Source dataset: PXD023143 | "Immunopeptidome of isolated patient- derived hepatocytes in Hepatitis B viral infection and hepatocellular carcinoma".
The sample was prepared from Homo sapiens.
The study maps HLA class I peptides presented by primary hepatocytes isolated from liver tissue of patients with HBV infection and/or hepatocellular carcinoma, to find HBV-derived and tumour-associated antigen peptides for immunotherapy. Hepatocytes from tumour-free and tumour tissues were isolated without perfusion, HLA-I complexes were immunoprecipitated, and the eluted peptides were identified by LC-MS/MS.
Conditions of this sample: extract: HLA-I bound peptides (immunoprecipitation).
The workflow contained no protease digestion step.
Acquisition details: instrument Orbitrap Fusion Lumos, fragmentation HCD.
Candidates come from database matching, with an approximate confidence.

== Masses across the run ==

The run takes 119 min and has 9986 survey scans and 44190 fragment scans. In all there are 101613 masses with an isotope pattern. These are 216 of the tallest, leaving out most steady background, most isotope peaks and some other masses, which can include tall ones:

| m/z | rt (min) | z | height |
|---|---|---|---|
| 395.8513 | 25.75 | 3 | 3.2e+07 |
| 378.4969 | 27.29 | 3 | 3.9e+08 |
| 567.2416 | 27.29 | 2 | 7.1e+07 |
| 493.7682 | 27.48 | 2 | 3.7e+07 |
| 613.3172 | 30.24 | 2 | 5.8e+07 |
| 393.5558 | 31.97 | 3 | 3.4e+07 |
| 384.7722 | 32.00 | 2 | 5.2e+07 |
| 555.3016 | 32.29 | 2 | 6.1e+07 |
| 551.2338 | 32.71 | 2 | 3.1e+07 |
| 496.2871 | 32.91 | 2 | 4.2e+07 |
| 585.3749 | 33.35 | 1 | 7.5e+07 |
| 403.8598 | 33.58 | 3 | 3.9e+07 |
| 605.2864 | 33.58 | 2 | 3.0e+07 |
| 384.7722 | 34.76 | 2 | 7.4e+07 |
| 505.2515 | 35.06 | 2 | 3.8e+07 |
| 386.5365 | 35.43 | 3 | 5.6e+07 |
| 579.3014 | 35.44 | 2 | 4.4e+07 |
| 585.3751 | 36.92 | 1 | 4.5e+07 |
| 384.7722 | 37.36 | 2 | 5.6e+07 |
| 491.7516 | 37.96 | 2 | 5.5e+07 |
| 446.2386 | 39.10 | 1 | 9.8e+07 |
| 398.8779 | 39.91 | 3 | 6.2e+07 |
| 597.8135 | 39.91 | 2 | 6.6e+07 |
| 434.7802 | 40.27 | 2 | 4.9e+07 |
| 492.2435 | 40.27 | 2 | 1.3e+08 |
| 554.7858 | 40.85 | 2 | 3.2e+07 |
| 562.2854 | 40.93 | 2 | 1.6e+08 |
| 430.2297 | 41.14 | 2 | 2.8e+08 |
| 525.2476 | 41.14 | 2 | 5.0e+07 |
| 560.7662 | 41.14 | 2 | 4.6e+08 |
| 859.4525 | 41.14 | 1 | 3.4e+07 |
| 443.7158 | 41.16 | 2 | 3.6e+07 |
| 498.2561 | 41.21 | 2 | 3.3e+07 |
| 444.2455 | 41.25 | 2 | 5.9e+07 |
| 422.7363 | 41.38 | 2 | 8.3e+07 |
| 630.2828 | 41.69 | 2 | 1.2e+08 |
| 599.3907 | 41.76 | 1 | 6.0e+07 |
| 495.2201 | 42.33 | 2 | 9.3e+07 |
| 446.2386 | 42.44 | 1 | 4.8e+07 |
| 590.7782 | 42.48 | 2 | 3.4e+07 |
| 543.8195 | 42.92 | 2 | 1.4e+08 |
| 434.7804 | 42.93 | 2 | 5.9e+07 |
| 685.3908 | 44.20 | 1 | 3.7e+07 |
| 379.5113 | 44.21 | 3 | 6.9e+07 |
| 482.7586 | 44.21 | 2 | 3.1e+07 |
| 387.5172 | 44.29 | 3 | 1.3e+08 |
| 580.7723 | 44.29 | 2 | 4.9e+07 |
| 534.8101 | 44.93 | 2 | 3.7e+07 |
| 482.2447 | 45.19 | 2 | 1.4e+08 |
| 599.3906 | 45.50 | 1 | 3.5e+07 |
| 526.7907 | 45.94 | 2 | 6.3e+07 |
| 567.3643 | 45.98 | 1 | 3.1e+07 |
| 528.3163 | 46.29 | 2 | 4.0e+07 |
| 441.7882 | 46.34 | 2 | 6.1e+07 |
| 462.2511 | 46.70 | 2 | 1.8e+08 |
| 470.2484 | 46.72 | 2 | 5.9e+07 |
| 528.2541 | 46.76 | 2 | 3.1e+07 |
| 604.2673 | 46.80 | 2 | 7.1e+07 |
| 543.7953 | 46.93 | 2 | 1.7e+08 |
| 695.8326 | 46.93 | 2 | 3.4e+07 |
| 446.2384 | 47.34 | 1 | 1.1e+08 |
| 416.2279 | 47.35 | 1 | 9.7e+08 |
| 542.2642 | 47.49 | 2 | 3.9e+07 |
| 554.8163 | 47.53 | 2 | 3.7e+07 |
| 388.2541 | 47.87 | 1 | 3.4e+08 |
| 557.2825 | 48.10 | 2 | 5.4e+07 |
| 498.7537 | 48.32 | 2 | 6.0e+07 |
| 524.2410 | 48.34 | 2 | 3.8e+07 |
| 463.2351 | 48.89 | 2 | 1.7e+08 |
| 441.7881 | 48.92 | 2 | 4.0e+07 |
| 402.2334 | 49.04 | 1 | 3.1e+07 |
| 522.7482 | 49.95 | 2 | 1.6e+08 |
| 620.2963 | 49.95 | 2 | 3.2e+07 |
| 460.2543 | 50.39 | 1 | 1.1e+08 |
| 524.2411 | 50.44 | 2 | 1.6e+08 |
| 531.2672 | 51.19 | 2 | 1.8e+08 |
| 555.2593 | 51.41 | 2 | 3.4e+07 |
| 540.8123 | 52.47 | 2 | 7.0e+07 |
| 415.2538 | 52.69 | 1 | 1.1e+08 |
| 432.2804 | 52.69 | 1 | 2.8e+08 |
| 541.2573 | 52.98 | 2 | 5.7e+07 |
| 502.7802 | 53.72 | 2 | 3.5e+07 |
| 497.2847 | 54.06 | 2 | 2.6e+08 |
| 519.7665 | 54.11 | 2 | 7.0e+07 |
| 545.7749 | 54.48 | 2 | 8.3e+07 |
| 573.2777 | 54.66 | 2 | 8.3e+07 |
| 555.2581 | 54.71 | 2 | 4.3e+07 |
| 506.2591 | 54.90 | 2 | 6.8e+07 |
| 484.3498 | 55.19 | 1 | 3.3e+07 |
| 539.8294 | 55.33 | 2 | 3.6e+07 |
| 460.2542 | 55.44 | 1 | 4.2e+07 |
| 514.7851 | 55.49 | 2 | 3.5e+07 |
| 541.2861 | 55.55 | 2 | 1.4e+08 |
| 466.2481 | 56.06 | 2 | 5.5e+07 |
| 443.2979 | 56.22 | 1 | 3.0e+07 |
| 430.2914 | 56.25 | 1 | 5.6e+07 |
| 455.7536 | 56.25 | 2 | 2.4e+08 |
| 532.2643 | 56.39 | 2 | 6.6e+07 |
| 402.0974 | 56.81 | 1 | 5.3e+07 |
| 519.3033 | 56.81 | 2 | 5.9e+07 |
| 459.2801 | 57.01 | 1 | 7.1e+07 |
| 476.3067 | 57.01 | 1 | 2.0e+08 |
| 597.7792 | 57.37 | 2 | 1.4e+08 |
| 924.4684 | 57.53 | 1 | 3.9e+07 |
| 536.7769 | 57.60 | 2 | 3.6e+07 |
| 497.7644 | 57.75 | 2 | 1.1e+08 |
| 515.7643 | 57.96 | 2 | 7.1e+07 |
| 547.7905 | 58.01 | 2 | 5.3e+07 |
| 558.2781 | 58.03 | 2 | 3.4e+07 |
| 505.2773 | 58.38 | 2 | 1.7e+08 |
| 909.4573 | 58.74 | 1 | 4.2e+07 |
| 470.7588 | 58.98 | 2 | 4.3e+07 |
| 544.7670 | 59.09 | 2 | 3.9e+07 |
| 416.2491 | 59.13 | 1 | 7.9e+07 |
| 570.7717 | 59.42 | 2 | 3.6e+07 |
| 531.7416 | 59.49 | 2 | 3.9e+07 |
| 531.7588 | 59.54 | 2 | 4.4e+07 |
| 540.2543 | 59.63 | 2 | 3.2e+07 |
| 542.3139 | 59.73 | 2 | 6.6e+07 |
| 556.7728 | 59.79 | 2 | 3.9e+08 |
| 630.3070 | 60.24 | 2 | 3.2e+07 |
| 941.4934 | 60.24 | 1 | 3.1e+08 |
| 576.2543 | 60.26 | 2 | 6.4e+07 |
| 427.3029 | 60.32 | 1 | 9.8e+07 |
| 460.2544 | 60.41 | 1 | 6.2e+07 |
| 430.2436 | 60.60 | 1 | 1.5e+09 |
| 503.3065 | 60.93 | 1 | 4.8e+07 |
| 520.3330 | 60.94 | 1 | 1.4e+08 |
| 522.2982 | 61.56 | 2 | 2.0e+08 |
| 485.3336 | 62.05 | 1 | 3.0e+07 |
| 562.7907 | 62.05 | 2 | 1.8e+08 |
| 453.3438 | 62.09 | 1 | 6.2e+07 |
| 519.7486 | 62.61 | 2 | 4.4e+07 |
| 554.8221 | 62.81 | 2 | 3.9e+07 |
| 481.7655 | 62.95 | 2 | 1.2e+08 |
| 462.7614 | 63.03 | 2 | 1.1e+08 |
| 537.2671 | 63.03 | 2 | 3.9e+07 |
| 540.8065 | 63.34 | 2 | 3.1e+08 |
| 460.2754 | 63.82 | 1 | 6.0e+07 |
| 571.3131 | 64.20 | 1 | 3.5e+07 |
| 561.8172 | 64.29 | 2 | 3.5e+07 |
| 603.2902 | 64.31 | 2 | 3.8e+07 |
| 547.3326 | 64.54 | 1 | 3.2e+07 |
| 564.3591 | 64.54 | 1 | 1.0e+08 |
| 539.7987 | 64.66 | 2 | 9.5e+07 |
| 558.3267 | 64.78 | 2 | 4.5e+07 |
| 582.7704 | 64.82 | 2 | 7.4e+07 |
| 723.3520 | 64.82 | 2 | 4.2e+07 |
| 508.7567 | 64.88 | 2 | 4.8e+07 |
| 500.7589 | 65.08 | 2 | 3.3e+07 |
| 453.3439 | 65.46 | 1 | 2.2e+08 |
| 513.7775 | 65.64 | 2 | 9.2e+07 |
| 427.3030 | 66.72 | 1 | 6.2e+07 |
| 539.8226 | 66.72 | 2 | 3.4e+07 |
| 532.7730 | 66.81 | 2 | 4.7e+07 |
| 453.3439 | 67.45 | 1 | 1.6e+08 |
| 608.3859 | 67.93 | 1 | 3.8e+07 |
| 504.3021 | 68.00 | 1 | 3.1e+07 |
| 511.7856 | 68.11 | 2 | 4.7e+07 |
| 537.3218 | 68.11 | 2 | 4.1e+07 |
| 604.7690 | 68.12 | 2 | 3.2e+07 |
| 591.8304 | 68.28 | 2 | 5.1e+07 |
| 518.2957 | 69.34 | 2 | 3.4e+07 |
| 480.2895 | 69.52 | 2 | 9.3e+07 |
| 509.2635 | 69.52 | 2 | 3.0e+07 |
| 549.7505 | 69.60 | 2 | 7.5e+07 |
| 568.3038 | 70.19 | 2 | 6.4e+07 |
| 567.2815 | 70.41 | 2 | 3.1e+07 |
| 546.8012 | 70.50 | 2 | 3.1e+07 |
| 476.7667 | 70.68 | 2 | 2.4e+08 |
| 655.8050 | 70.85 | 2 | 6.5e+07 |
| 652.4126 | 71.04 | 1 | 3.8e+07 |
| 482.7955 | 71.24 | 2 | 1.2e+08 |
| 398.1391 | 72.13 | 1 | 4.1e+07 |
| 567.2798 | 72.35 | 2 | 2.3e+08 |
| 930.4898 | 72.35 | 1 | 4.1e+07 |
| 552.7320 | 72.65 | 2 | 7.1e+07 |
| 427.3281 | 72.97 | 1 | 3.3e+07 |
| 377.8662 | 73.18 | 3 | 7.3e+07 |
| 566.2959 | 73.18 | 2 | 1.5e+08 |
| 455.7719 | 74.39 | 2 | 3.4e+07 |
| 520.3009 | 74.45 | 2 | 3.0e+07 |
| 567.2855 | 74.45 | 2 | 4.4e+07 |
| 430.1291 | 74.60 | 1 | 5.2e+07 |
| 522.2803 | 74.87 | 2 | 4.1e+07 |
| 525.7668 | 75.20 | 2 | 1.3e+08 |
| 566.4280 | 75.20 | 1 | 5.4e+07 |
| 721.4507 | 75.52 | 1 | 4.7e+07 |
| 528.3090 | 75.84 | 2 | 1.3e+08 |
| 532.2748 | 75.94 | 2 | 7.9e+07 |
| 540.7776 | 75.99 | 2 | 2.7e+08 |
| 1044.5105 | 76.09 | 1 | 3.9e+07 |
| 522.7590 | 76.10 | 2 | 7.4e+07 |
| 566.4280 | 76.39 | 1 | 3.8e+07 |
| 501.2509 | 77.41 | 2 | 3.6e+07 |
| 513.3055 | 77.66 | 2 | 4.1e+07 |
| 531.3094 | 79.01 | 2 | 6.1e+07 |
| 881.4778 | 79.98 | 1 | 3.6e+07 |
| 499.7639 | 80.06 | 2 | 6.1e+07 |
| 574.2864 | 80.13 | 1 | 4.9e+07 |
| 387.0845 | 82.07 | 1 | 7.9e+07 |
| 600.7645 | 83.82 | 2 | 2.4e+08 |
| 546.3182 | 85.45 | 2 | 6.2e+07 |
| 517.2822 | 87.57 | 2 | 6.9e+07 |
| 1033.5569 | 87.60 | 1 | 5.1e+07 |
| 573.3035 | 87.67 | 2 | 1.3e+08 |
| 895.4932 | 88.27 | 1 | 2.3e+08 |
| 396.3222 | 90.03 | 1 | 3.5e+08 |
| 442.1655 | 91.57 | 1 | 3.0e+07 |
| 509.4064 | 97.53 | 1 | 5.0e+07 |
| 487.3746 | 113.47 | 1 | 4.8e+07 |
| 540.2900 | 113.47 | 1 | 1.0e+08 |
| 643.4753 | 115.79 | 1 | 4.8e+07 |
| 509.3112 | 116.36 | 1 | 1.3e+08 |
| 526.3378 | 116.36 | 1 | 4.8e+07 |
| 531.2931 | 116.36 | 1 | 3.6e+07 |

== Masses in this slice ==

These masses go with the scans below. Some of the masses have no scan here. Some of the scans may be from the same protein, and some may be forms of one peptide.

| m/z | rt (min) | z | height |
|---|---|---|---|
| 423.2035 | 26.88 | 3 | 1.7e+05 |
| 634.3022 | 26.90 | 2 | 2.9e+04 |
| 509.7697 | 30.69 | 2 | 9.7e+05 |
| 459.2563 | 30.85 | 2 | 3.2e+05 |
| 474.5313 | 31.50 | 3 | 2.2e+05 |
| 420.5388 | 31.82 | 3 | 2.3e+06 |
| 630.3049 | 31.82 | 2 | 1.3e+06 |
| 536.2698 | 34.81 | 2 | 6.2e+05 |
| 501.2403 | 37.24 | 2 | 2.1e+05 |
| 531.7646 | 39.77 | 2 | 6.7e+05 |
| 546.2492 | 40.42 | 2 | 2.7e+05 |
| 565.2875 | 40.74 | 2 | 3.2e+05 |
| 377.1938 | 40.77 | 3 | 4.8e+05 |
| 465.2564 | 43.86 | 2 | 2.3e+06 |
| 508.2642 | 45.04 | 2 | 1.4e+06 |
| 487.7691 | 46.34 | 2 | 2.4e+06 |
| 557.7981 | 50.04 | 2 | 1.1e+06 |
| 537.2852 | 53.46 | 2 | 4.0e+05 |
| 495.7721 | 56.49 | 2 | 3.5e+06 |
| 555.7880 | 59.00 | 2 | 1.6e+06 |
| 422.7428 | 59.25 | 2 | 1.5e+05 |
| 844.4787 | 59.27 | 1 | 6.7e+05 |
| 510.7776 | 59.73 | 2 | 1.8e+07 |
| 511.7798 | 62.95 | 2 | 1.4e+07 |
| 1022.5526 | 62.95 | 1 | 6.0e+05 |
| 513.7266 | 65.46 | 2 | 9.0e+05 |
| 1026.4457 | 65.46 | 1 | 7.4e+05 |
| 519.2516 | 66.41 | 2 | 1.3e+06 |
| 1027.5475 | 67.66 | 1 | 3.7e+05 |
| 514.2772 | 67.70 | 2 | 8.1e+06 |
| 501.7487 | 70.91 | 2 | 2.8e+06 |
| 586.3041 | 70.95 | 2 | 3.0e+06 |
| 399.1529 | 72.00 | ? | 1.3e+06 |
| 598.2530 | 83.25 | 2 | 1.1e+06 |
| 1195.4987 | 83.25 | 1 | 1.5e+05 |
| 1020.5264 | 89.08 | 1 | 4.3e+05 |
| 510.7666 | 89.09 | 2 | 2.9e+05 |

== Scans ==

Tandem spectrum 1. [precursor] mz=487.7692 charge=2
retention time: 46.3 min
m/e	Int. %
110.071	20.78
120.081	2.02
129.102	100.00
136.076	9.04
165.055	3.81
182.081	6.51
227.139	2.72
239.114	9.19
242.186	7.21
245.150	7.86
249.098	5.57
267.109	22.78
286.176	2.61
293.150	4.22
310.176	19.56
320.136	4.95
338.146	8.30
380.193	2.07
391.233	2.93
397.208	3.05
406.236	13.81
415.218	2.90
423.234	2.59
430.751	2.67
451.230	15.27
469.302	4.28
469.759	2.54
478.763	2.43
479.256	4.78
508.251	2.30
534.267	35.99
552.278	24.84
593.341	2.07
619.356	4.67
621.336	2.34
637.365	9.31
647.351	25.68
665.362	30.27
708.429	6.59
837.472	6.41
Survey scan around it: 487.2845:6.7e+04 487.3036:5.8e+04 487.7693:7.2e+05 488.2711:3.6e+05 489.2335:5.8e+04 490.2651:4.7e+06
Marked peaks: y1 182.081, y2 310.176, y6 708.429, y7 837.472, b2 267.109, b3 338.146, b4 451.230, b5 552.278, b6 665.362, y2-NH3 293.150, y3-NH3 406.236, b2-H2O 249.098, b3-H2O 320.136, b5-H2O 534.267, b6-H2O 647.351, a2 239.114, a4 423.234, a6 637.365, precursor-H2O++ 478.763, precursor-NH3++ 479.256, int(LK) 242.186, int(ALT) 286.176, int(EALT) 415.218, imm H 110.071, imm Y 136.076
Top candidate: HEALTLKY (prob. 99%)
From: Signal recognition particle receptor subunit alpha (SRPRA, P08240)

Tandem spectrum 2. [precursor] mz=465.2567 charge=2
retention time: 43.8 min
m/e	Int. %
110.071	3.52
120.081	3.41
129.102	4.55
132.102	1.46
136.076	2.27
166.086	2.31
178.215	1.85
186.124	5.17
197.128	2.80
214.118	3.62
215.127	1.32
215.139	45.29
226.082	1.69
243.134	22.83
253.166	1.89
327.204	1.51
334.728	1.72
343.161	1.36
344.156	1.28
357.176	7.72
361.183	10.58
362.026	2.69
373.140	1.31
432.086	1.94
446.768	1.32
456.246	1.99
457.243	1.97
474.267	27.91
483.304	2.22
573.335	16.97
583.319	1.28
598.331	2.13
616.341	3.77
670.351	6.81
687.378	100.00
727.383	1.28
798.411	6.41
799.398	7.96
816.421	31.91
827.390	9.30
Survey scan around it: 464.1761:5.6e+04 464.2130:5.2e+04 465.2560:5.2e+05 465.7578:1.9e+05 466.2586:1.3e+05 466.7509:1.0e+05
Marked peaks: y3 361.183, y4 474.267, y5 573.335, y6 687.378, y7 816.421, b2 243.134, b3 357.176, b4 456.246, y3-NH3 344.156, y4-NH3 457.243, y6-NH3 670.351, y7-H2O 798.411, y7-NH3 799.398, a2 215.139, int(NV-CO) 186.124, int(NV) 214.118, int(NVI) 327.204, int(ENV) 343.161, int(NVIR) 483.304
Top candidate: LENVIRDA (prob. 95%)
From: Histone H4 (H4C1, P62805)

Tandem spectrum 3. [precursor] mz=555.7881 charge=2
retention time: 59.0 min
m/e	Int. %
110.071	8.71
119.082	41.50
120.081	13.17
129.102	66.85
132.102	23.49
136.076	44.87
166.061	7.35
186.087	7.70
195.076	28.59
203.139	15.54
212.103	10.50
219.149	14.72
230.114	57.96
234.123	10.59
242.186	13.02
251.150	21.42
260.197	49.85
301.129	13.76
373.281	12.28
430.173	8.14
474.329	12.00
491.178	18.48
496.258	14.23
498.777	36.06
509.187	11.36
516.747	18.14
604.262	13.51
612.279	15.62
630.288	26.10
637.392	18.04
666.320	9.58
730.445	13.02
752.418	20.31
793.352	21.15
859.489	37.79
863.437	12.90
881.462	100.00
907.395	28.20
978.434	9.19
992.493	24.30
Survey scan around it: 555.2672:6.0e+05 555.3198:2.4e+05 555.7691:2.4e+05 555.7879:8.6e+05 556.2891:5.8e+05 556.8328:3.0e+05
Marked peaks: y1 132.102, y2 260.197, y3 373.281, y4 474.329, y5 637.392, y6 752.418, y7 881.462, b2 230.114, y2-H2O 242.186, y8-NH3 992.493, y8-H2O++ 496.258, b2-H2O 212.103, int(EDYT) 509.187, imm Y 136.076
Top candidate: TQEDYTLKI (prob. 99%)
From: Fibrinogen-like protein 1 (FGL1, Q08830)

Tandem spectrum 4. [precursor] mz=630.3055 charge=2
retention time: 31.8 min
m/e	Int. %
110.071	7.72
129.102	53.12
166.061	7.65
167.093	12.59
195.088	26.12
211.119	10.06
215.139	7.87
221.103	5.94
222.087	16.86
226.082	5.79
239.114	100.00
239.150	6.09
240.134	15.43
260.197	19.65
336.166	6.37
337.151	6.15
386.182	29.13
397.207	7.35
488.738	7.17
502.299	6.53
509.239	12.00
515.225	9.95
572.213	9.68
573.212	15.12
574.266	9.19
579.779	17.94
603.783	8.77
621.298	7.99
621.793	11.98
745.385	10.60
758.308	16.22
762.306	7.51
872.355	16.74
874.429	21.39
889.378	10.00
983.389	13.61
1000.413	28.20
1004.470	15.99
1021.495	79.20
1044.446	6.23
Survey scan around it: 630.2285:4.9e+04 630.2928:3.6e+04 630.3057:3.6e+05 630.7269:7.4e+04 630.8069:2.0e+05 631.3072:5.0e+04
Marked peaks: y2 260.197, y4 502.299, y6 745.385, y7 874.429, y8 1021.495, y9++ 579.779, b2 239.114, b3 386.182, b4 515.225, b6 758.308, b7 872.355, b8 1000.413, y8-NH3 1004.470, b2-H2O 221.103, b8-NH3 983.389, a2 211.119, precursor-H2O++ 621.298, precursor-NH3++ 621.793, imm H 110.071
Top candidate: THFENENQKL (prob. 99%)
From: Melanoma inhibitory activity protein 2 (MIA2, Q96PC5)

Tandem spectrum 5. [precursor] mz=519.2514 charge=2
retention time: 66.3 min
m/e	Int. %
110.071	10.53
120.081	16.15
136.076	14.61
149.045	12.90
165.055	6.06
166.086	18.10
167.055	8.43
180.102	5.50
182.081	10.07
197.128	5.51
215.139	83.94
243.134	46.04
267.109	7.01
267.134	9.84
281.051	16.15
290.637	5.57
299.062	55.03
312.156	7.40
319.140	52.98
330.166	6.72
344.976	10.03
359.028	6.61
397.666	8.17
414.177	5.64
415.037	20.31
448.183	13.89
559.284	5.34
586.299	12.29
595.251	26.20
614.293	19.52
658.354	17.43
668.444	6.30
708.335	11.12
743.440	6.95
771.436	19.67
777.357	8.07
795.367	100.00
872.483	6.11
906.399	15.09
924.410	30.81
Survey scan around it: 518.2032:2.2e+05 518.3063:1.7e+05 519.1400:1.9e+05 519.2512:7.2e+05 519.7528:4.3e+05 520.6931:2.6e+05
Marked peaks: y1 182.081, y2 319.140, y3 448.183, y4 595.251, y5 708.335, y6 795.367, y7 924.410, b2 243.134, b3 330.166, y6-H2O 777.357, y7-H2O 906.399, b3-H2O 312.156, a2 215.139, int(EH) 267.109, int(FEH) 414.177, imm H 110.071, imm F 120.081, imm Y 136.076
Top candidate: LESLFEHY (prob. 99%)
From: Xaa-Pro dipeptidase (PEPD, P12955)

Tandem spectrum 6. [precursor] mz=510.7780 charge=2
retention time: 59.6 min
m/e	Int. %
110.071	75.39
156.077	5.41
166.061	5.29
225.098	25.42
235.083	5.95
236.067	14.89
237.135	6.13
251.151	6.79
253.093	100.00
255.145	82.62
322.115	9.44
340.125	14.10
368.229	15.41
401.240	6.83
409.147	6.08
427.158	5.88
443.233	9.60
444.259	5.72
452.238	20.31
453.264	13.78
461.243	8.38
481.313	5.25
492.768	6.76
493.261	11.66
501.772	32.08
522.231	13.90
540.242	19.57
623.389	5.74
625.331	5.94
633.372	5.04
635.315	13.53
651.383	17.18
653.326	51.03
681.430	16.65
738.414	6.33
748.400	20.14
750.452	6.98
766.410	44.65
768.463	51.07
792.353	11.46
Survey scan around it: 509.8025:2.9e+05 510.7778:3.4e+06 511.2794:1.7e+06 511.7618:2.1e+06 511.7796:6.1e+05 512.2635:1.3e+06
Marked peaks: y2 255.145, y3 368.229, y4 481.313, y6 681.430, y7 768.463, y8++ 453.264, b2 253.093, b3 340.125, b4 427.158, b5 540.242, b6 653.326, b7 766.410, b8++ 452.238, y2-H2O 237.135, y7-H2O 750.452, y8-H2O++ 444.259, b2-H2O 235.083, b3-H2O 322.115, b4-H2O 409.147, b5-H2O 522.231, b6-H2O 635.315, b7-H2O 748.400, b8-H2O++ 443.233, a2 225.098, a6 625.331, a7 738.414, precursor-H2O++ 501.772, int(LH) 251.151, int(SSLL) 401.240, imm H 110.071
Top candidate: DHSSLLLHV (prob. 99%)
From: Asialoglycoprotein receptor 1 (ASGR1, P07306)

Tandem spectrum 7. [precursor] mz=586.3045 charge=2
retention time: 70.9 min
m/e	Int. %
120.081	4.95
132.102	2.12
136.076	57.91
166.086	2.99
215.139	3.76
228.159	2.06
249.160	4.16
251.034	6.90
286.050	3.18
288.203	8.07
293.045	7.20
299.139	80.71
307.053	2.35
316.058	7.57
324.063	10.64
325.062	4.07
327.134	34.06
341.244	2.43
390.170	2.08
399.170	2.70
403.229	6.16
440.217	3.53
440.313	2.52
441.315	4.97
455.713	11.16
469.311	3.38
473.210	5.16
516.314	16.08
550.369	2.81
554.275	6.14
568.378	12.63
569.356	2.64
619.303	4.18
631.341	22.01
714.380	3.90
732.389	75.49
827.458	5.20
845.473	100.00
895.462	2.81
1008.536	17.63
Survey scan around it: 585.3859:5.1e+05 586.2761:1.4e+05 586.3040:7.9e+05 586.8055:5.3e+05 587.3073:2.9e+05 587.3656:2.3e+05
Marked peaks: y1 132.102, y2 288.203, y3 403.229, y4 516.314, y5 631.341, y6 732.389, y7 845.473, y8 1008.536, b2 327.134, b3 440.217, y6-H2O 714.380, y7-H2O 827.458, a2 299.139, int(LT) 215.139, imm Y 136.076
Top candidate: YYLTDIDRI (prob. 99%)
From: Guanine nucleotide-binding protein subunit alpha-14 (GNA14, O95837)

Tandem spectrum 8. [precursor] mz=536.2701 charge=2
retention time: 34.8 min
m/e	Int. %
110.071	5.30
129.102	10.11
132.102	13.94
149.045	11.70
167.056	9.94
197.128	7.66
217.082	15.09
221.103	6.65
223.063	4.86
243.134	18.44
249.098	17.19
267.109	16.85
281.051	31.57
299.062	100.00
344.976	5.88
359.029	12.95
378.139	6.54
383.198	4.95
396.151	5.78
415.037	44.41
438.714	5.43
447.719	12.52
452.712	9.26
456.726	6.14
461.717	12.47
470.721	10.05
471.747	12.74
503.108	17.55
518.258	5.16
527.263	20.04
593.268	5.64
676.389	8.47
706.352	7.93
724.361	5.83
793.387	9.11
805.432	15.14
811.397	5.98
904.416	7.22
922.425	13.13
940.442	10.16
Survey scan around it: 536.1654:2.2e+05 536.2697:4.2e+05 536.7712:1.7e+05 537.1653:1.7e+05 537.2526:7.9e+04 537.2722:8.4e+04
Marked peaks: y1 132.102, y6 676.389, y7 805.432, y8++ 471.747, b2 267.109, b3 396.151, b6 724.361, b7 811.397, b8 940.442, b8++ 470.721, y2-H2O 243.134, b2-H2O 249.098, b3-H2O 378.139, b5-H2O 593.268, b6-H2O 706.352, b7-H2O 793.387, b8-H2O 922.425, b8-H2O++ 461.717, precursor-H2O++ 527.263, int(SE) 217.082, imm H 110.071
Top candidate: EHEKSLSEI (prob. 99%)
From: Uveal autoantigen with coiled-coil domains and ankyrin repeats (UACA, Q9BZF9)

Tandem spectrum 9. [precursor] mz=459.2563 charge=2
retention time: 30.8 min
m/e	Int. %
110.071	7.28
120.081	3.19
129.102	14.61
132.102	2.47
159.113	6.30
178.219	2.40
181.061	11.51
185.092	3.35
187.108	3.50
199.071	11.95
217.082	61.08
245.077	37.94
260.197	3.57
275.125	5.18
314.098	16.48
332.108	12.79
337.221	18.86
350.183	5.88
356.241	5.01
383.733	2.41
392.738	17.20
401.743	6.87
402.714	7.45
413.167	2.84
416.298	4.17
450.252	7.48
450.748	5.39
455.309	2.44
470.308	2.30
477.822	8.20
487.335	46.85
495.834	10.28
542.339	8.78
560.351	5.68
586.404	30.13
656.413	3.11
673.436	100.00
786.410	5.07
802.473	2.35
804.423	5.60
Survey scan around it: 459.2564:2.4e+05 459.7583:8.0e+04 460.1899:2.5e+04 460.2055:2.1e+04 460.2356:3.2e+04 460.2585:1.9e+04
Marked peaks: y1 132.102, y2 260.197, y3 416.298, y4 487.335, y5 586.404, y6 673.436, y6++ 337.221, y7 802.473, y7++ 401.743, b2 245.077, b3 332.108, b7 786.410, y4-NH3 470.308, y6-NH3 656.413, y7-H2O++ 392.738, b3-H2O 314.098, b4-H2O 413.167, a2 217.082, precursor-H2O++ 450.252, int(SV-CO) 159.113, int(SV) 187.108, int(ARK) 356.241, int(VARK) 455.309
Top candidate: DESVARKL (prob. 99%)
From: Retinol dehydrogenase 14 (RDH14, Q9HBH5)

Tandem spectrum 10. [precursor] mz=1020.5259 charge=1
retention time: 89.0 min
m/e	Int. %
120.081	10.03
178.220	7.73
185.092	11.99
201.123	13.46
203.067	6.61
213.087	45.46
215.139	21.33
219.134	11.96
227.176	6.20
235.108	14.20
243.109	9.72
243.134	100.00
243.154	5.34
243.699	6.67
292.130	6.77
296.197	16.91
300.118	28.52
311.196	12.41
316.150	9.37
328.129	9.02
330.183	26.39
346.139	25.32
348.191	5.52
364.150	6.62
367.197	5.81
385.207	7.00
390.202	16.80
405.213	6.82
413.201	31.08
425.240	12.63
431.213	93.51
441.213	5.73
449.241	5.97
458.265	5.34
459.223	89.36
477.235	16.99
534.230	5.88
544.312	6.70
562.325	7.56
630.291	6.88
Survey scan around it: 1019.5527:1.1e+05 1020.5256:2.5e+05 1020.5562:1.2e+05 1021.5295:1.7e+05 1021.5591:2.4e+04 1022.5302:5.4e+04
Marked peaks: y2 219.134, y4 431.213, b2 243.134, b3 390.202, b4 477.235, y2-H2O 201.123, y3-H2O 316.150, y4-H2O 413.201, b4-H2O 459.223, a2 215.139, a4 449.241, int(PD-CO) 185.092, int(DS) 203.067, int(PD) 213.087, int(FS) 235.108, int(PDS) 300.118, int(FSI-H2O) 330.183, int(EFS-H2O) 346.139, int(FSI) 348.191, int(EFS) 364.150, imm F 120.081
Top candidate: IEFSIPDSL (prob. 95%)
From: Adenylate kinase 2, mitochondrial (AK2, P54819)

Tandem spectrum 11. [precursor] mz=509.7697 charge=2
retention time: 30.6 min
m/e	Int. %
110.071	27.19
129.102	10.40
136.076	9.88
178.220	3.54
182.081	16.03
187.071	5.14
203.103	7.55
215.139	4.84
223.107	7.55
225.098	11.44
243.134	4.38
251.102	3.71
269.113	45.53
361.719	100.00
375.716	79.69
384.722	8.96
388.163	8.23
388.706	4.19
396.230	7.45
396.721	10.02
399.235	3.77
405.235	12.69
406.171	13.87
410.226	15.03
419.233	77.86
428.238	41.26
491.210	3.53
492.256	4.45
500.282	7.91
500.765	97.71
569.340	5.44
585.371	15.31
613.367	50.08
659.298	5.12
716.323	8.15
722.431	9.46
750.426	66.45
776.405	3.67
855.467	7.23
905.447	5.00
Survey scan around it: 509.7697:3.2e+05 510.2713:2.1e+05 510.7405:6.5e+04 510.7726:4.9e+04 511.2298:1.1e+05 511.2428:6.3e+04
Marked peaks: y1 182.081, y2 269.113, y3 406.171, y6 776.405, y6++ 388.706, y7 905.447, b2 243.134, b3 399.235, b4 500.282, b5 613.367, b6 750.426, b6++ 375.716, b7++ 419.233, y2-H2O 251.102, y3-H2O 388.163, b7-H2O++ 410.226, a2 215.139, a5 585.371, a6 722.431, precursor-H2O++ 500.765, int(HS) 225.098, imm H 110.071, imm Y 136.076
Top candidate: LERTIHSY (prob. 99%)
From: Melanoma inhibitory activity protein 2 (MIA2, Q96PC5)

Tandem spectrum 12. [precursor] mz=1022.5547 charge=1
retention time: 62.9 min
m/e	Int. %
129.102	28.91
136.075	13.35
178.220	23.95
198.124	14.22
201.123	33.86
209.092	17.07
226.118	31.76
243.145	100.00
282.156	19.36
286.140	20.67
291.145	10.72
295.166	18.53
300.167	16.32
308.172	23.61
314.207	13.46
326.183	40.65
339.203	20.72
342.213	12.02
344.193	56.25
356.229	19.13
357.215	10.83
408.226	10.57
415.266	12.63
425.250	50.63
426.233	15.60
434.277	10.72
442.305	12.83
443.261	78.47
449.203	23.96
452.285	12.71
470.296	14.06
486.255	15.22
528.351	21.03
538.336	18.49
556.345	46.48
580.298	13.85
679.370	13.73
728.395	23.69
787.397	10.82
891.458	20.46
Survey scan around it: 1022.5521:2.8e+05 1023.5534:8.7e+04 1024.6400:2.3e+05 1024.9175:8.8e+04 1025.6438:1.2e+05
Marked peaks: y2 295.166, y5 580.298, y6 679.370, b2 243.145, b3 344.193, b4 443.261, b5 556.345, b7 728.395, b8 891.458, y4-H2O 449.203, b4-H2O 425.250, b4-NH3 426.233, b5-H2O 538.336, a4 415.266, a5 528.351, int(TV) 201.123, int(IGD) 286.140, int(TVI) 314.207, int(KTVI) 442.305, imm Y 136.075
Top candidate: NKTVIGDYL (prob. 99%)
From: Cytohesin-3 (CYTH3, O43739)

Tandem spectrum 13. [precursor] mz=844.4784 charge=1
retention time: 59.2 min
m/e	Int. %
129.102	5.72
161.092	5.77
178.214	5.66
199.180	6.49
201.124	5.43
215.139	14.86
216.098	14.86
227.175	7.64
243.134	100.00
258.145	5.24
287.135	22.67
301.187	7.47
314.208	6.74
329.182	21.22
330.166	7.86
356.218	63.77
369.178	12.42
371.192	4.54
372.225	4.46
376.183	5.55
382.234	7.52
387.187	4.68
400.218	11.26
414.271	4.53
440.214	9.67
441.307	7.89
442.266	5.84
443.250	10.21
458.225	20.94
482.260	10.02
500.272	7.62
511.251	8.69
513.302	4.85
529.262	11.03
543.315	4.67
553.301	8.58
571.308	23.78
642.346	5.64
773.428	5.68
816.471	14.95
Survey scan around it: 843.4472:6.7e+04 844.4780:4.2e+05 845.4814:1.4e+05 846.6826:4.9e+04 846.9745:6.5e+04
Marked peaks: b2 243.134, b3 356.218, b4 443.250, b5 500.272, b6 571.308, b7 642.346, b5-H2O 482.260, b6-H2O 553.301, a2 215.139, a6 543.315, int(II-CO) 199.180, int(IS) 201.124, int(SGA) 216.098, int(II) 227.175, int(ISG) 258.145, int(SGAA) 287.135, int(IIS) 314.208, int(ISGA) 329.182
Top candidate: EIISGAAAL (prob. 90%); alternatively LSEGAIAAI (prob. 5%)
The evidence is split between these peptides.

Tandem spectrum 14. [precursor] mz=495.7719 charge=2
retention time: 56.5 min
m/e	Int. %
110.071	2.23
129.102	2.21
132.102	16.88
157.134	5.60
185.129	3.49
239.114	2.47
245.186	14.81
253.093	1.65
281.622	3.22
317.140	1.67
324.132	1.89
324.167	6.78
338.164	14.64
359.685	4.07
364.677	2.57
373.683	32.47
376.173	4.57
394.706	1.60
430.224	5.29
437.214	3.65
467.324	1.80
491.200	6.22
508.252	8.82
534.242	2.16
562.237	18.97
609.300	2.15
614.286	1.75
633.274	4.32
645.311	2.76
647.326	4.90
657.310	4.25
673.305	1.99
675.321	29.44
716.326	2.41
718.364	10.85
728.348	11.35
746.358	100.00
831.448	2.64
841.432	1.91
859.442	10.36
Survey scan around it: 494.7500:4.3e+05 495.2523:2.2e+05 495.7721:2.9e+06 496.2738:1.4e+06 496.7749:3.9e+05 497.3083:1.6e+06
Marked peaks: y1 132.102, y2 245.186, b2 239.114, b3 376.173, b4 491.200, b5 562.237, b5++ 281.622, b6 675.321, b6++ 338.164, b7 746.358, b7++ 373.683, b8 859.442, b8++ 430.224, b6-H2O 657.310, b7-H2O 728.348, b7-H2O++ 364.677, b8-H2O 841.432, a5 534.242, a6 647.326, a7 718.364, a8 831.448, int(AL-CO) 157.134, int(AL) 185.129, int(HD) 253.093, int(HDA) 324.132, int(HDAL) 437.214, imm H 110.071
Top candidate: THHDALAIL (prob. 99%)
From: Pro-interleukin-16 (IL16, Q14005)

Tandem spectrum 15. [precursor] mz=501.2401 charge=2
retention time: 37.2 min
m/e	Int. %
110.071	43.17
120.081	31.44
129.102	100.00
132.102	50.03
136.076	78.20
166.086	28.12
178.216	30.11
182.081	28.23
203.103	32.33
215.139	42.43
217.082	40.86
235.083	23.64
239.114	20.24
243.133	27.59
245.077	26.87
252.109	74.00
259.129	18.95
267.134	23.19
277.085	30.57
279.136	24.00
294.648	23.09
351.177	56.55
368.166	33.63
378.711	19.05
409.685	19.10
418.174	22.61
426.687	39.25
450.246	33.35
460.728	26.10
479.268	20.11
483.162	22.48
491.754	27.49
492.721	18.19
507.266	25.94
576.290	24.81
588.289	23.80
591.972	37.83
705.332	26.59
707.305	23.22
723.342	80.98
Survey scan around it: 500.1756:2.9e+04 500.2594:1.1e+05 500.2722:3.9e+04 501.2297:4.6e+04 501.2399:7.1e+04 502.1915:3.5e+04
Marked peaks: y1 132.102, y2 279.136, b2 252.109, b3 351.177, b4 450.246, b5 507.266, b7 723.342, y2-CH4SO 215.139, b2-NH3 235.083, b6-H2O 576.290, b7-H2O 705.332, b8-H2O++ 426.687, precursor-NH3++ 492.721, imm H 110.071
Top candidate: NHVVGSEM(ox)I (prob. 99%)
From: NF-kappa-B inhibitor-interacting Ras-like protein 2 (NKIRAS2, Q9NYR9)

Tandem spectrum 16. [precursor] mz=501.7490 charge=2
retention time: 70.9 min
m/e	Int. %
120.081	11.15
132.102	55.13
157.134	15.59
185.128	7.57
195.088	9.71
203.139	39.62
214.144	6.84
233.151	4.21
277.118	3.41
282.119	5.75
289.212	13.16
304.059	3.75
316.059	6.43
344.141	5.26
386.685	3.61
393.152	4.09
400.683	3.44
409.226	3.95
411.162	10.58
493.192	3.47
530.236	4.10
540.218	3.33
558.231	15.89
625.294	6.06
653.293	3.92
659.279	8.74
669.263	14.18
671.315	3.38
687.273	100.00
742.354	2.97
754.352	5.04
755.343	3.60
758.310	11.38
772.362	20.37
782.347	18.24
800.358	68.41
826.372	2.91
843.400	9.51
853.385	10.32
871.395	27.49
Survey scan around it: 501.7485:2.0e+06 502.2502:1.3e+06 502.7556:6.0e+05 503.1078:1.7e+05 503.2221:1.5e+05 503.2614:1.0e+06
Marked peaks: y1 132.102, y2 203.139, b2 195.088, b3 282.119, b4 411.162, b5 558.231, b6 687.273, b6++ 344.141, b7 800.358, b7++ 400.683, b8 871.395, y2-H2O 185.128, b4-H2O 393.152, b5-H2O 540.218, b6-H2O 669.263, b7-H2O 782.347, b8-H2O 853.385, a5 530.236, a6 659.279, a7 772.362, a8 843.400, int(EF) 277.118, int(SEFE) 493.192, imm F 120.081
Top candidate: GHSEFELAI (prob. 99%)
From: Fructosamine-3-kinase (FN3K, Q9H479)

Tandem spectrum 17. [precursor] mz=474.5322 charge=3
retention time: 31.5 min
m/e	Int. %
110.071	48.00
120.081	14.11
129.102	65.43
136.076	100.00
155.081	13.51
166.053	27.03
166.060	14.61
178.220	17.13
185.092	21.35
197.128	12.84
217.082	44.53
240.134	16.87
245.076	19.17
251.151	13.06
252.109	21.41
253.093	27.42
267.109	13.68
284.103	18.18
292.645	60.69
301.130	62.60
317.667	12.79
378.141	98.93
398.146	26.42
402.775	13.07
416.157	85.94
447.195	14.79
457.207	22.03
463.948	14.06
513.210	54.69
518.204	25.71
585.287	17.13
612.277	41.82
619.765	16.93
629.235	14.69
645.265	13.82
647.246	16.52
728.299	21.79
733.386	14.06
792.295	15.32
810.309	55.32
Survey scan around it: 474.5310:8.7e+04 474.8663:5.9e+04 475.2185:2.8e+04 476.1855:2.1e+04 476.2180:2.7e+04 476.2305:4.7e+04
Marked peaks: y1 166.053, y4 518.204, y5 647.246, y6 810.309, b2 301.130, b3 416.157, b4 513.210, b5 612.277, y5-H2O 629.235, y6-H2O 792.295, b3-H2O 398.146, b10-H2O++ 619.765, int(PV) 197.128, int(HN) 252.109, int(HD) 253.093, int(EH) 267.109, imm H 110.071, imm Y 136.076
Top candidate: YHDPVYEHNTM(ox) (prob. 99%)
From: ETS translocation variant 1 (ETV1, P50549)

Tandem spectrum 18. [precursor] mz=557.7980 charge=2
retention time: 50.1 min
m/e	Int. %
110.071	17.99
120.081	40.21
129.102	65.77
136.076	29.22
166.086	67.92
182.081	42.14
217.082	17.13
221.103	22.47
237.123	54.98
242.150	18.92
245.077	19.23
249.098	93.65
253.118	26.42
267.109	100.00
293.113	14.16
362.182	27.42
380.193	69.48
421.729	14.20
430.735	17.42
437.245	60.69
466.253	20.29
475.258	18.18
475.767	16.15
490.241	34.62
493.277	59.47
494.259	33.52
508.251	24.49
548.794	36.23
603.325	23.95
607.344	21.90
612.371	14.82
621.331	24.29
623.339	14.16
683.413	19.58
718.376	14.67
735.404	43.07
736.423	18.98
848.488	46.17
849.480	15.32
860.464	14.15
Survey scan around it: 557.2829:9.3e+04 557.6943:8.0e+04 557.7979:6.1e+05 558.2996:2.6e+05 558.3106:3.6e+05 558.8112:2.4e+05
Marked peaks: y1 166.086, y2 237.123, y4 494.259, y5 607.344, y6 735.404, y7 848.488, y8++ 493.277, b2 267.109, b3 380.193, b4 508.251, b5 621.331, b8++ 475.258, y6-NH3 718.376, b2-H2O 249.098, b3-H2O 362.182, b4-H2O 490.241, b5-H2O 603.325, b7-H2O 860.464, b7-H2O++ 430.735, b8-H2O++ 466.253, precursor-H2O++ 548.794, int(LQ) 242.150, imm H 110.071, imm F 120.081
Top candidate: EHLQIKEAF (prob. 99%)
From: Uveal autoantigen with coiled-coil domains and ankyrin repeats (UACA, Q9BZF9)

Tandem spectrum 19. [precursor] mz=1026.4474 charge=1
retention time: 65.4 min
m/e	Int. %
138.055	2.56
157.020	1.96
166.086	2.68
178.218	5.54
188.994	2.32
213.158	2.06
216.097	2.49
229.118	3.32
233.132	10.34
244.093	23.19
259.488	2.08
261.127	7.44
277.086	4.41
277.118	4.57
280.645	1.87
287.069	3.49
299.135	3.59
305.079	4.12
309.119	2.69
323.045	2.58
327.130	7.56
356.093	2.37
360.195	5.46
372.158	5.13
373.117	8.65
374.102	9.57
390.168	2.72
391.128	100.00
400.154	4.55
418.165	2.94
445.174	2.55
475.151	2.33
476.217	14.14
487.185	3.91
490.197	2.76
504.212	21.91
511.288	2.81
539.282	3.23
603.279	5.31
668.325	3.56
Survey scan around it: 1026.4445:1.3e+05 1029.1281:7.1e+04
Marked peaks: y1 166.086, b2 244.093, b3 391.128, b4 504.212, b5 603.279, y2-H2O 277.118, b3-CH4SO 327.130, b4-NH3 487.185, b5-CH4SO 539.282, b6-CH4SO 668.325, a2 216.097, a4 476.217, int(IV) 213.158, int(VE) 229.118, int(M(ox)I-CO) 233.132, int(M(ox)I) 261.127, int(EM(ox)) 277.086, int(M(ox)IV) 360.195, int(EM(ox)I-H2O) 372.158, int(EM(ox)I) 390.168
Top candidate: NEM(ox)IVEEF (prob. 99%)
From: Uveal autoantigen with coiled-coil domains and ankyrin repeats (UACA, Q9BZF9)

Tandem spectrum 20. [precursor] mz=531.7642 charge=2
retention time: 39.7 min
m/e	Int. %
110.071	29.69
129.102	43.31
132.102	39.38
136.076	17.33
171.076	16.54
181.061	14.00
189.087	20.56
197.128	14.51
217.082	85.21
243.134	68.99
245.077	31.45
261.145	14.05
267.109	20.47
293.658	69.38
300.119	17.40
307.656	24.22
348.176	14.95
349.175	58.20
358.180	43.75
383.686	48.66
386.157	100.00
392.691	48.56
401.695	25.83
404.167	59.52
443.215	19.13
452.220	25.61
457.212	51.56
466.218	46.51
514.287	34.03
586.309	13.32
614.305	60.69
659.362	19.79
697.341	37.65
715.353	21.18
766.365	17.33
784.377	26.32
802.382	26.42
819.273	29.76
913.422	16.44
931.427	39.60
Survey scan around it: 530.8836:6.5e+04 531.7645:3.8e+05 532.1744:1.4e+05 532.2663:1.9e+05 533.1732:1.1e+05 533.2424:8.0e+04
Marked peaks: y1 132.102, y2 261.145, y3 348.176, y6 659.362, b2 267.109, b3 404.167, b5 614.305, b5++ 307.656, b6 715.353, b6++ 358.180, b7 802.382, b7++ 401.695, b8 931.427, b8++ 466.218, y2-H2O 243.134, b3-H2O 386.157, b6-H2O 697.341, b6-H2O++ 349.175, b7-H2O 784.377, b7-H2O++ 392.691, b8-H2O 913.422, b8-H2O++ 457.212, a5 586.309, int(TS-H2O) 171.076, int(TS) 189.087, int(SE) 217.082, imm H 110.071
Top candidate: HEHPLTSEL (prob. 99%)
From: Melanoma inhibitory activity protein 2 (MIA2, Q96PC5)

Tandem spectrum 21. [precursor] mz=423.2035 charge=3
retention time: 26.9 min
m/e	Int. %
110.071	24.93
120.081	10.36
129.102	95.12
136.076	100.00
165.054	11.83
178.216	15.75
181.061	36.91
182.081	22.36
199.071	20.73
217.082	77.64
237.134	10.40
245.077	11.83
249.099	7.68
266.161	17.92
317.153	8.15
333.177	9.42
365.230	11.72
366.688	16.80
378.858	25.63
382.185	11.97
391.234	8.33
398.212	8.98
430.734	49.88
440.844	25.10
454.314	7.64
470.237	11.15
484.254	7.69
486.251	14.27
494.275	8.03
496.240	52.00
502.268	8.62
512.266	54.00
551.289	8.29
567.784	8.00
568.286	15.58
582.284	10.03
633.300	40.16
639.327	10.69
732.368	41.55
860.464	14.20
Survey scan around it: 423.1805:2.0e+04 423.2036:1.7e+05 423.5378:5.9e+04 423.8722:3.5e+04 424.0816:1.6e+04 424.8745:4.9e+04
Marked peaks: y1 182.081, y4 496.240, y5 633.300, y5++ 317.153, y6 732.368, y6++ 366.688, y7 860.464, y7++ 430.734, y8++ 512.266, b2 245.077, y9-H2O++ 567.784, a2 217.082, int(VH) 237.134, int(HK) 266.161, int(KVH) 365.230, int(YKV) 391.234, int(VHKE) 494.275, imm H 110.071, imm Y 136.076
Top candidate: DEYKVHKEGY (prob. 99%)
From: Zinc finger protein 431 (ZNF431, Q8TF32)

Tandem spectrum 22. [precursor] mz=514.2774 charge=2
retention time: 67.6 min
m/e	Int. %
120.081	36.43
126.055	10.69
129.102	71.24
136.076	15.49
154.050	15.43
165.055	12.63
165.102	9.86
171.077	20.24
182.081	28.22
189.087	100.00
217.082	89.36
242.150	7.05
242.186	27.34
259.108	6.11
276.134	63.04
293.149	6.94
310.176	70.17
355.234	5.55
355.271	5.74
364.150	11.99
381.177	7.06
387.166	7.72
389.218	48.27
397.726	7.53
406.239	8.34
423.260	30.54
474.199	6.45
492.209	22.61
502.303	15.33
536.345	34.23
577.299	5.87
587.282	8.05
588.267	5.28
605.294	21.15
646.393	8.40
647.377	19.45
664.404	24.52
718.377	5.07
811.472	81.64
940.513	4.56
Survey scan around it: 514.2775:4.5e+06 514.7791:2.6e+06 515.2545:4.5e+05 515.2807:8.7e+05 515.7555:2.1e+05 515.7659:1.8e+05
Marked peaks: y1 182.081, y2 310.176, y3 423.260, y4 536.345, y5 664.404, y6 811.472, y6++ 406.239, y7 940.513, b2 217.082, b3 364.150, b4 492.209, b5 605.294, b6 718.377, y2-NH3 293.149, y5-NH3 647.377, y6-NH3++ 397.726, b4-H2O 474.199, b5-H2O 587.282, b5-NH3 588.267, a2 189.087, a5 577.299, int(QI) 242.150, int(LK) 242.186, int(FQ) 276.134, int(QIL) 355.234, int(ILK) 355.271, int(FQI) 389.218, int(FQIL) 502.303, imm F 120.081, imm Y 136.076
Top candidate: SEFQILKY (prob. 99%)
From: Melanoma inhibitory activity protein 2 (MIA2, Q96PC5)

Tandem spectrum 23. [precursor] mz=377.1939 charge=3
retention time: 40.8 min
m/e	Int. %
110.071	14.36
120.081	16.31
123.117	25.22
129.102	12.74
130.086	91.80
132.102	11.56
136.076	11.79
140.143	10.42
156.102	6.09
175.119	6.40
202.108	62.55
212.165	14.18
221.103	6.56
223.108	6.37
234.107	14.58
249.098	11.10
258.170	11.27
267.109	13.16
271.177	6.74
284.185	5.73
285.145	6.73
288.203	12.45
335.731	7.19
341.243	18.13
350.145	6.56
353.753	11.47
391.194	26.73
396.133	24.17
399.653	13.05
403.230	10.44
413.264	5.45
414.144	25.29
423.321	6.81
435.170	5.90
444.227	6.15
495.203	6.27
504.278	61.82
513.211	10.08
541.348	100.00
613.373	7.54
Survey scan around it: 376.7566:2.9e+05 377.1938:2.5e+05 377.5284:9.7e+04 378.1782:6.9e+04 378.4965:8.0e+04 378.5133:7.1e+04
Marked peaks: y1 132.102, y2 288.203, y3 403.230, y4 504.278, b2 267.109, b3 414.144, b4 513.211, y2-NH3 271.177, b2-H2O 249.098, b3-CH4SO 350.145, b3-H2O 396.133, b4-H2O 495.203, imm H 110.071
Top candidate: EHM(ox)VITDRI (prob. 99%)
From: Integral membrane protein 2B (ITM2B, Q9Y287)

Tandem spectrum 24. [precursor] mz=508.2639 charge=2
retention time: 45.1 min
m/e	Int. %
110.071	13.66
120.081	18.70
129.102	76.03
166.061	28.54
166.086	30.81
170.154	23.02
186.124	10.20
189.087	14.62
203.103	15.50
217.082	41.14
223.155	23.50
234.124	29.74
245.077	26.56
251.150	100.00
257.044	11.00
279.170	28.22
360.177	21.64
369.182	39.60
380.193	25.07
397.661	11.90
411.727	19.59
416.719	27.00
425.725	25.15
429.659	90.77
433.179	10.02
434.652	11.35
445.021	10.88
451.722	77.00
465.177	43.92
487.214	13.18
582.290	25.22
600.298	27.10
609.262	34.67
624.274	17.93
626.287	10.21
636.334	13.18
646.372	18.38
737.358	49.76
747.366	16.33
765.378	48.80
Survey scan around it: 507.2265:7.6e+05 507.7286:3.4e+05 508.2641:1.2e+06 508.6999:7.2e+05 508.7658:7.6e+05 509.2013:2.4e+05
Marked peaks: y1 166.086, y2 279.170, y6 636.334, y7 765.378, y8++ 451.722, b2 251.150, b3 380.193, b6 609.262, b7 737.358, b7++ 369.182, b8++ 425.725, y7-H2O 747.366, b7-H2O++ 360.177, b8-H2O++ 416.719, a2 223.155, int(GK) 186.124, int(ED-CO) 217.082, int(ED) 245.077, imm H 110.071, imm F 120.081
Top candidate: LHEDGGKLF (prob. 99%)
From: CGG triplet repeat-binding protein 1 (CGGBP1, Q9UFW8)

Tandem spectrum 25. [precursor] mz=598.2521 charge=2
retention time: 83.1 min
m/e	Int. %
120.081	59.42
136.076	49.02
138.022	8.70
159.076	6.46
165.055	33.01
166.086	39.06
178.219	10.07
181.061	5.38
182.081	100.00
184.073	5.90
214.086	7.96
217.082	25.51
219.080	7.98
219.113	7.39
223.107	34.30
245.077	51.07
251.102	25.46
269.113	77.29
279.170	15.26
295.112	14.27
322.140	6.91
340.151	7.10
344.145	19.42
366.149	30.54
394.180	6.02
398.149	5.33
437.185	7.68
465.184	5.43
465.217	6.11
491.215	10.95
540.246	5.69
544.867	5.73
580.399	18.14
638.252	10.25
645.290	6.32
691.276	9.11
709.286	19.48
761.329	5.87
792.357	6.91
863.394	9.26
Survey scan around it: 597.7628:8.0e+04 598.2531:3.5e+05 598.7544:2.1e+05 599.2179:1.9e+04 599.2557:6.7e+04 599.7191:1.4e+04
Marked peaks: y1 182.081, y2 269.113, y3 340.151, b2 245.077, b3 344.145, b4 491.215, b5 638.252, b6 709.286, y2-H2O 251.102, y3-H2O 322.140, y5-H2O 540.246, b6-CH4SO 645.290, b6-H2O 691.276, b7-CH4SO 792.357, b8-CH4SO 863.394, a2 217.082, int(AS) 159.076, int(M(ox)A) 219.080, int(AF) 219.113, int(FM(ox)) 295.112, int(FM(ox)A) 366.149, int(VFM(ox)) 394.180, int(M(ox)AFA) 437.185, int(VFM(ox)A) 465.217, imm F 120.081, imm Y 136.076
Top candidate: DEVFM(ox)AFASY (prob. 99%)
From: Microsomal glutathione S-transferase 1 (MGST1, P10620)

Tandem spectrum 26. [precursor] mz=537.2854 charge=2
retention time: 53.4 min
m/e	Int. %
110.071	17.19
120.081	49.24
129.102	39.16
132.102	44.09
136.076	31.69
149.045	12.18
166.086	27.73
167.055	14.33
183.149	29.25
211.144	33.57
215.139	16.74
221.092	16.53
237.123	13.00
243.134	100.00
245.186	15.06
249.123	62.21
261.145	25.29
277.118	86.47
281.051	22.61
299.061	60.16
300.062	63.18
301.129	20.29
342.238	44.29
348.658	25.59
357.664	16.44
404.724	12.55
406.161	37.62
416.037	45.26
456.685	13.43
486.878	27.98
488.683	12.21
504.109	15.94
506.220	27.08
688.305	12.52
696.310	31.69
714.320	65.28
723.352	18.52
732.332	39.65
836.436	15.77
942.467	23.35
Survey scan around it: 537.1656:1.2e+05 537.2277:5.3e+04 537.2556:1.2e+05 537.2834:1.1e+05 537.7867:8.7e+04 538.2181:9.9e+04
Marked peaks: y1 132.102, y2 245.186, y3 342.238, b2 301.129, b6 732.332, b8 942.467, b6-H2O 714.320, b6-H2O++ 357.664, imm H 110.071, imm Y 136.076
Top candidate: YHTQTTPLI (prob. 99%)
From: Adenylate kinase 2, mitochondrial (AK2, P54819)

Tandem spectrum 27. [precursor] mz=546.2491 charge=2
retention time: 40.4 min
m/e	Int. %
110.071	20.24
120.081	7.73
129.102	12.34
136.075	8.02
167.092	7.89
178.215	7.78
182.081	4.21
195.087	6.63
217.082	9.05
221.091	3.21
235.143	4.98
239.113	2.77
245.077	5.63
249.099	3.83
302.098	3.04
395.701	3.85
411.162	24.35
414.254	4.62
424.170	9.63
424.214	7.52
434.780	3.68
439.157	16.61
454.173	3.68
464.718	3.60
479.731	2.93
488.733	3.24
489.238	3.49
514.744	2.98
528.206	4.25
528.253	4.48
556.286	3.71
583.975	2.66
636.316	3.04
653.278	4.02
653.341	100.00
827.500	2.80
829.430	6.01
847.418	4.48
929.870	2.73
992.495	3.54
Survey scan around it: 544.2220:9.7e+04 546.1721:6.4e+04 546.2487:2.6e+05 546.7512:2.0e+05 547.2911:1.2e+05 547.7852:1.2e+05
Marked peaks: y1 182.081, y4 556.286, y5 653.341, y6++ 395.701, y7 847.418, y7++ 424.214, y8++ 488.733, b2 245.077, b3 302.098, b4 439.157, y5-NH3 636.316, y8-H2O++ 479.731, a2 217.082, a4 411.162, int(GH-CO) 167.092, int(GH) 195.087, imm H 110.071, imm F 120.081, imm Y 136.075, y8++ iso1 489.238
Top candidate: DEGHPFRAY (prob. 99%)
From: Reticulon-4 (RTN4, Q9NQC3)

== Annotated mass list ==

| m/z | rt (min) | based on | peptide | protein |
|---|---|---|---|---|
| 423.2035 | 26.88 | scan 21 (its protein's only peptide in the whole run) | DEYKVHKEGY | ZNF431 (rests on one peptide) |
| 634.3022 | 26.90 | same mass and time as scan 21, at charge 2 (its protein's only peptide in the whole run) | DEYKVHKEGY | ZNF431 (rests on one peptide) |
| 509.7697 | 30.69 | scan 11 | LERTIHSY | MIA2 |
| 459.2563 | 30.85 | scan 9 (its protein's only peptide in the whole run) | DESVARKL | RDH14 (rests on one peptide) |
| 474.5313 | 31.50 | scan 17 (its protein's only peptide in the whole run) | YHDPVYEHNTM(ox) | ETV1 (rests on one peptide) |
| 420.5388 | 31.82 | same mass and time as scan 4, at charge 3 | THFENENQKL | MIA2 |
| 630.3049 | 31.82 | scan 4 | THFENENQKL | MIA2 |
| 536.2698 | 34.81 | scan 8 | EHEKSLSEI | UACA |
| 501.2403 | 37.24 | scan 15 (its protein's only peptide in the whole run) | NHVVGSEM(ox)I | NKIRAS2 (rests on one peptide) |
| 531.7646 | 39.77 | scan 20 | HEHPLTSEL | MIA2 |
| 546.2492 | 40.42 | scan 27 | DEGHPFRAY | RTN4 |
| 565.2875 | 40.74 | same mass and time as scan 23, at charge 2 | EHM(ox)VITDRI | ITM2B |
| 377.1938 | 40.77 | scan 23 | EHM(ox)VITDRI | ITM2B |
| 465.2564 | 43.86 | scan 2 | LENVIRDA | H4C1 |
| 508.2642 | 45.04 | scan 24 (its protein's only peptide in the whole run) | LHEDGGKLF | CGGBP1 (rests on one peptide) |
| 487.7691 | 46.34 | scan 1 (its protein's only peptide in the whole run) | HEALTLKY | SRPRA (rests on one peptide) |
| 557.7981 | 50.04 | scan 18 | EHLQIKEAF | UACA |
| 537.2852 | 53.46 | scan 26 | YHTQTTPLI | AK2 |
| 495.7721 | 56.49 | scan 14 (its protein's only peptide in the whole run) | THHDALAIL | IL16 (rests on one peptide) |
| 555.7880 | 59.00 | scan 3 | TQEDYTLKI | FGL1 |
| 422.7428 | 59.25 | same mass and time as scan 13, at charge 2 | EIISGAAAL | - |
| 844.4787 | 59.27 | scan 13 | EIISGAAAL | - |
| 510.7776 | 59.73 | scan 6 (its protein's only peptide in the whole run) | DHSSLLLHV | ASGR1 (rests on one peptide) |
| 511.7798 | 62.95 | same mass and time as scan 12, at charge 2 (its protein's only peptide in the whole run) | NKTVIGDYL | CYTH3 (rests on one peptide) |
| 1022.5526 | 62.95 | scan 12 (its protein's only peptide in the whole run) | NKTVIGDYL | CYTH3 (rests on one peptide) |
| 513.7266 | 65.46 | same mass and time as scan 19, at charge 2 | NEM(ox)IVEEF | UACA |
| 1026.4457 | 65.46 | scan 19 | NEM(ox)IVEEF | UACA |
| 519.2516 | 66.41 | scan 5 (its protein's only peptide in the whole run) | LESLFEHY | PEPD (rests on one peptide) |
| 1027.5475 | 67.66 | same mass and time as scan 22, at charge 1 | SEFQILKY | MIA2 |
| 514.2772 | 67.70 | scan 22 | SEFQILKY | MIA2 |
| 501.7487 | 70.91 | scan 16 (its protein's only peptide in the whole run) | GHSEFELAI | FN3K (rests on one peptide) |
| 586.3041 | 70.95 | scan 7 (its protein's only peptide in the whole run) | YYLTDIDRI | GNA14 (rests on one peptide) |
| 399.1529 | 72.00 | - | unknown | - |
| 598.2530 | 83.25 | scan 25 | DEVFM(ox)AFASY | MGST1 |
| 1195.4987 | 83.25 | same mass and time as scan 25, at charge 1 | DEVFM(ox)AFASY | MGST1 |
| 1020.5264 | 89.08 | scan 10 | IEFSIPDSL | AK2 |
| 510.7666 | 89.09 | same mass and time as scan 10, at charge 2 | IEFSIPDSL | AK2 |

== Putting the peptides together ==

- Scans 4, 11, 20 and 22: 4 peptides of Melanoma inhibitory activity protein 2 (MIA2, Q96PC5). These scans cover residues 411-419, 599-606, 977-986 and 1050-1057 of its 1412 residues.
- Scans 8, 18 and 19: 3 peptides of Uveal autoantigen with coiled-coil domains and ankyrin repeats (UACA, Q9BZF9). These scans cover residues 570-577, 656-664 and 1168-1176 of its 1416 residues.
- Scans 10 and 26: 2 peptides of Adenylate kinase 2, mitochondrial (AK2, P54819). These scans cover residues 126-134 and 190-198 of its 239 residues.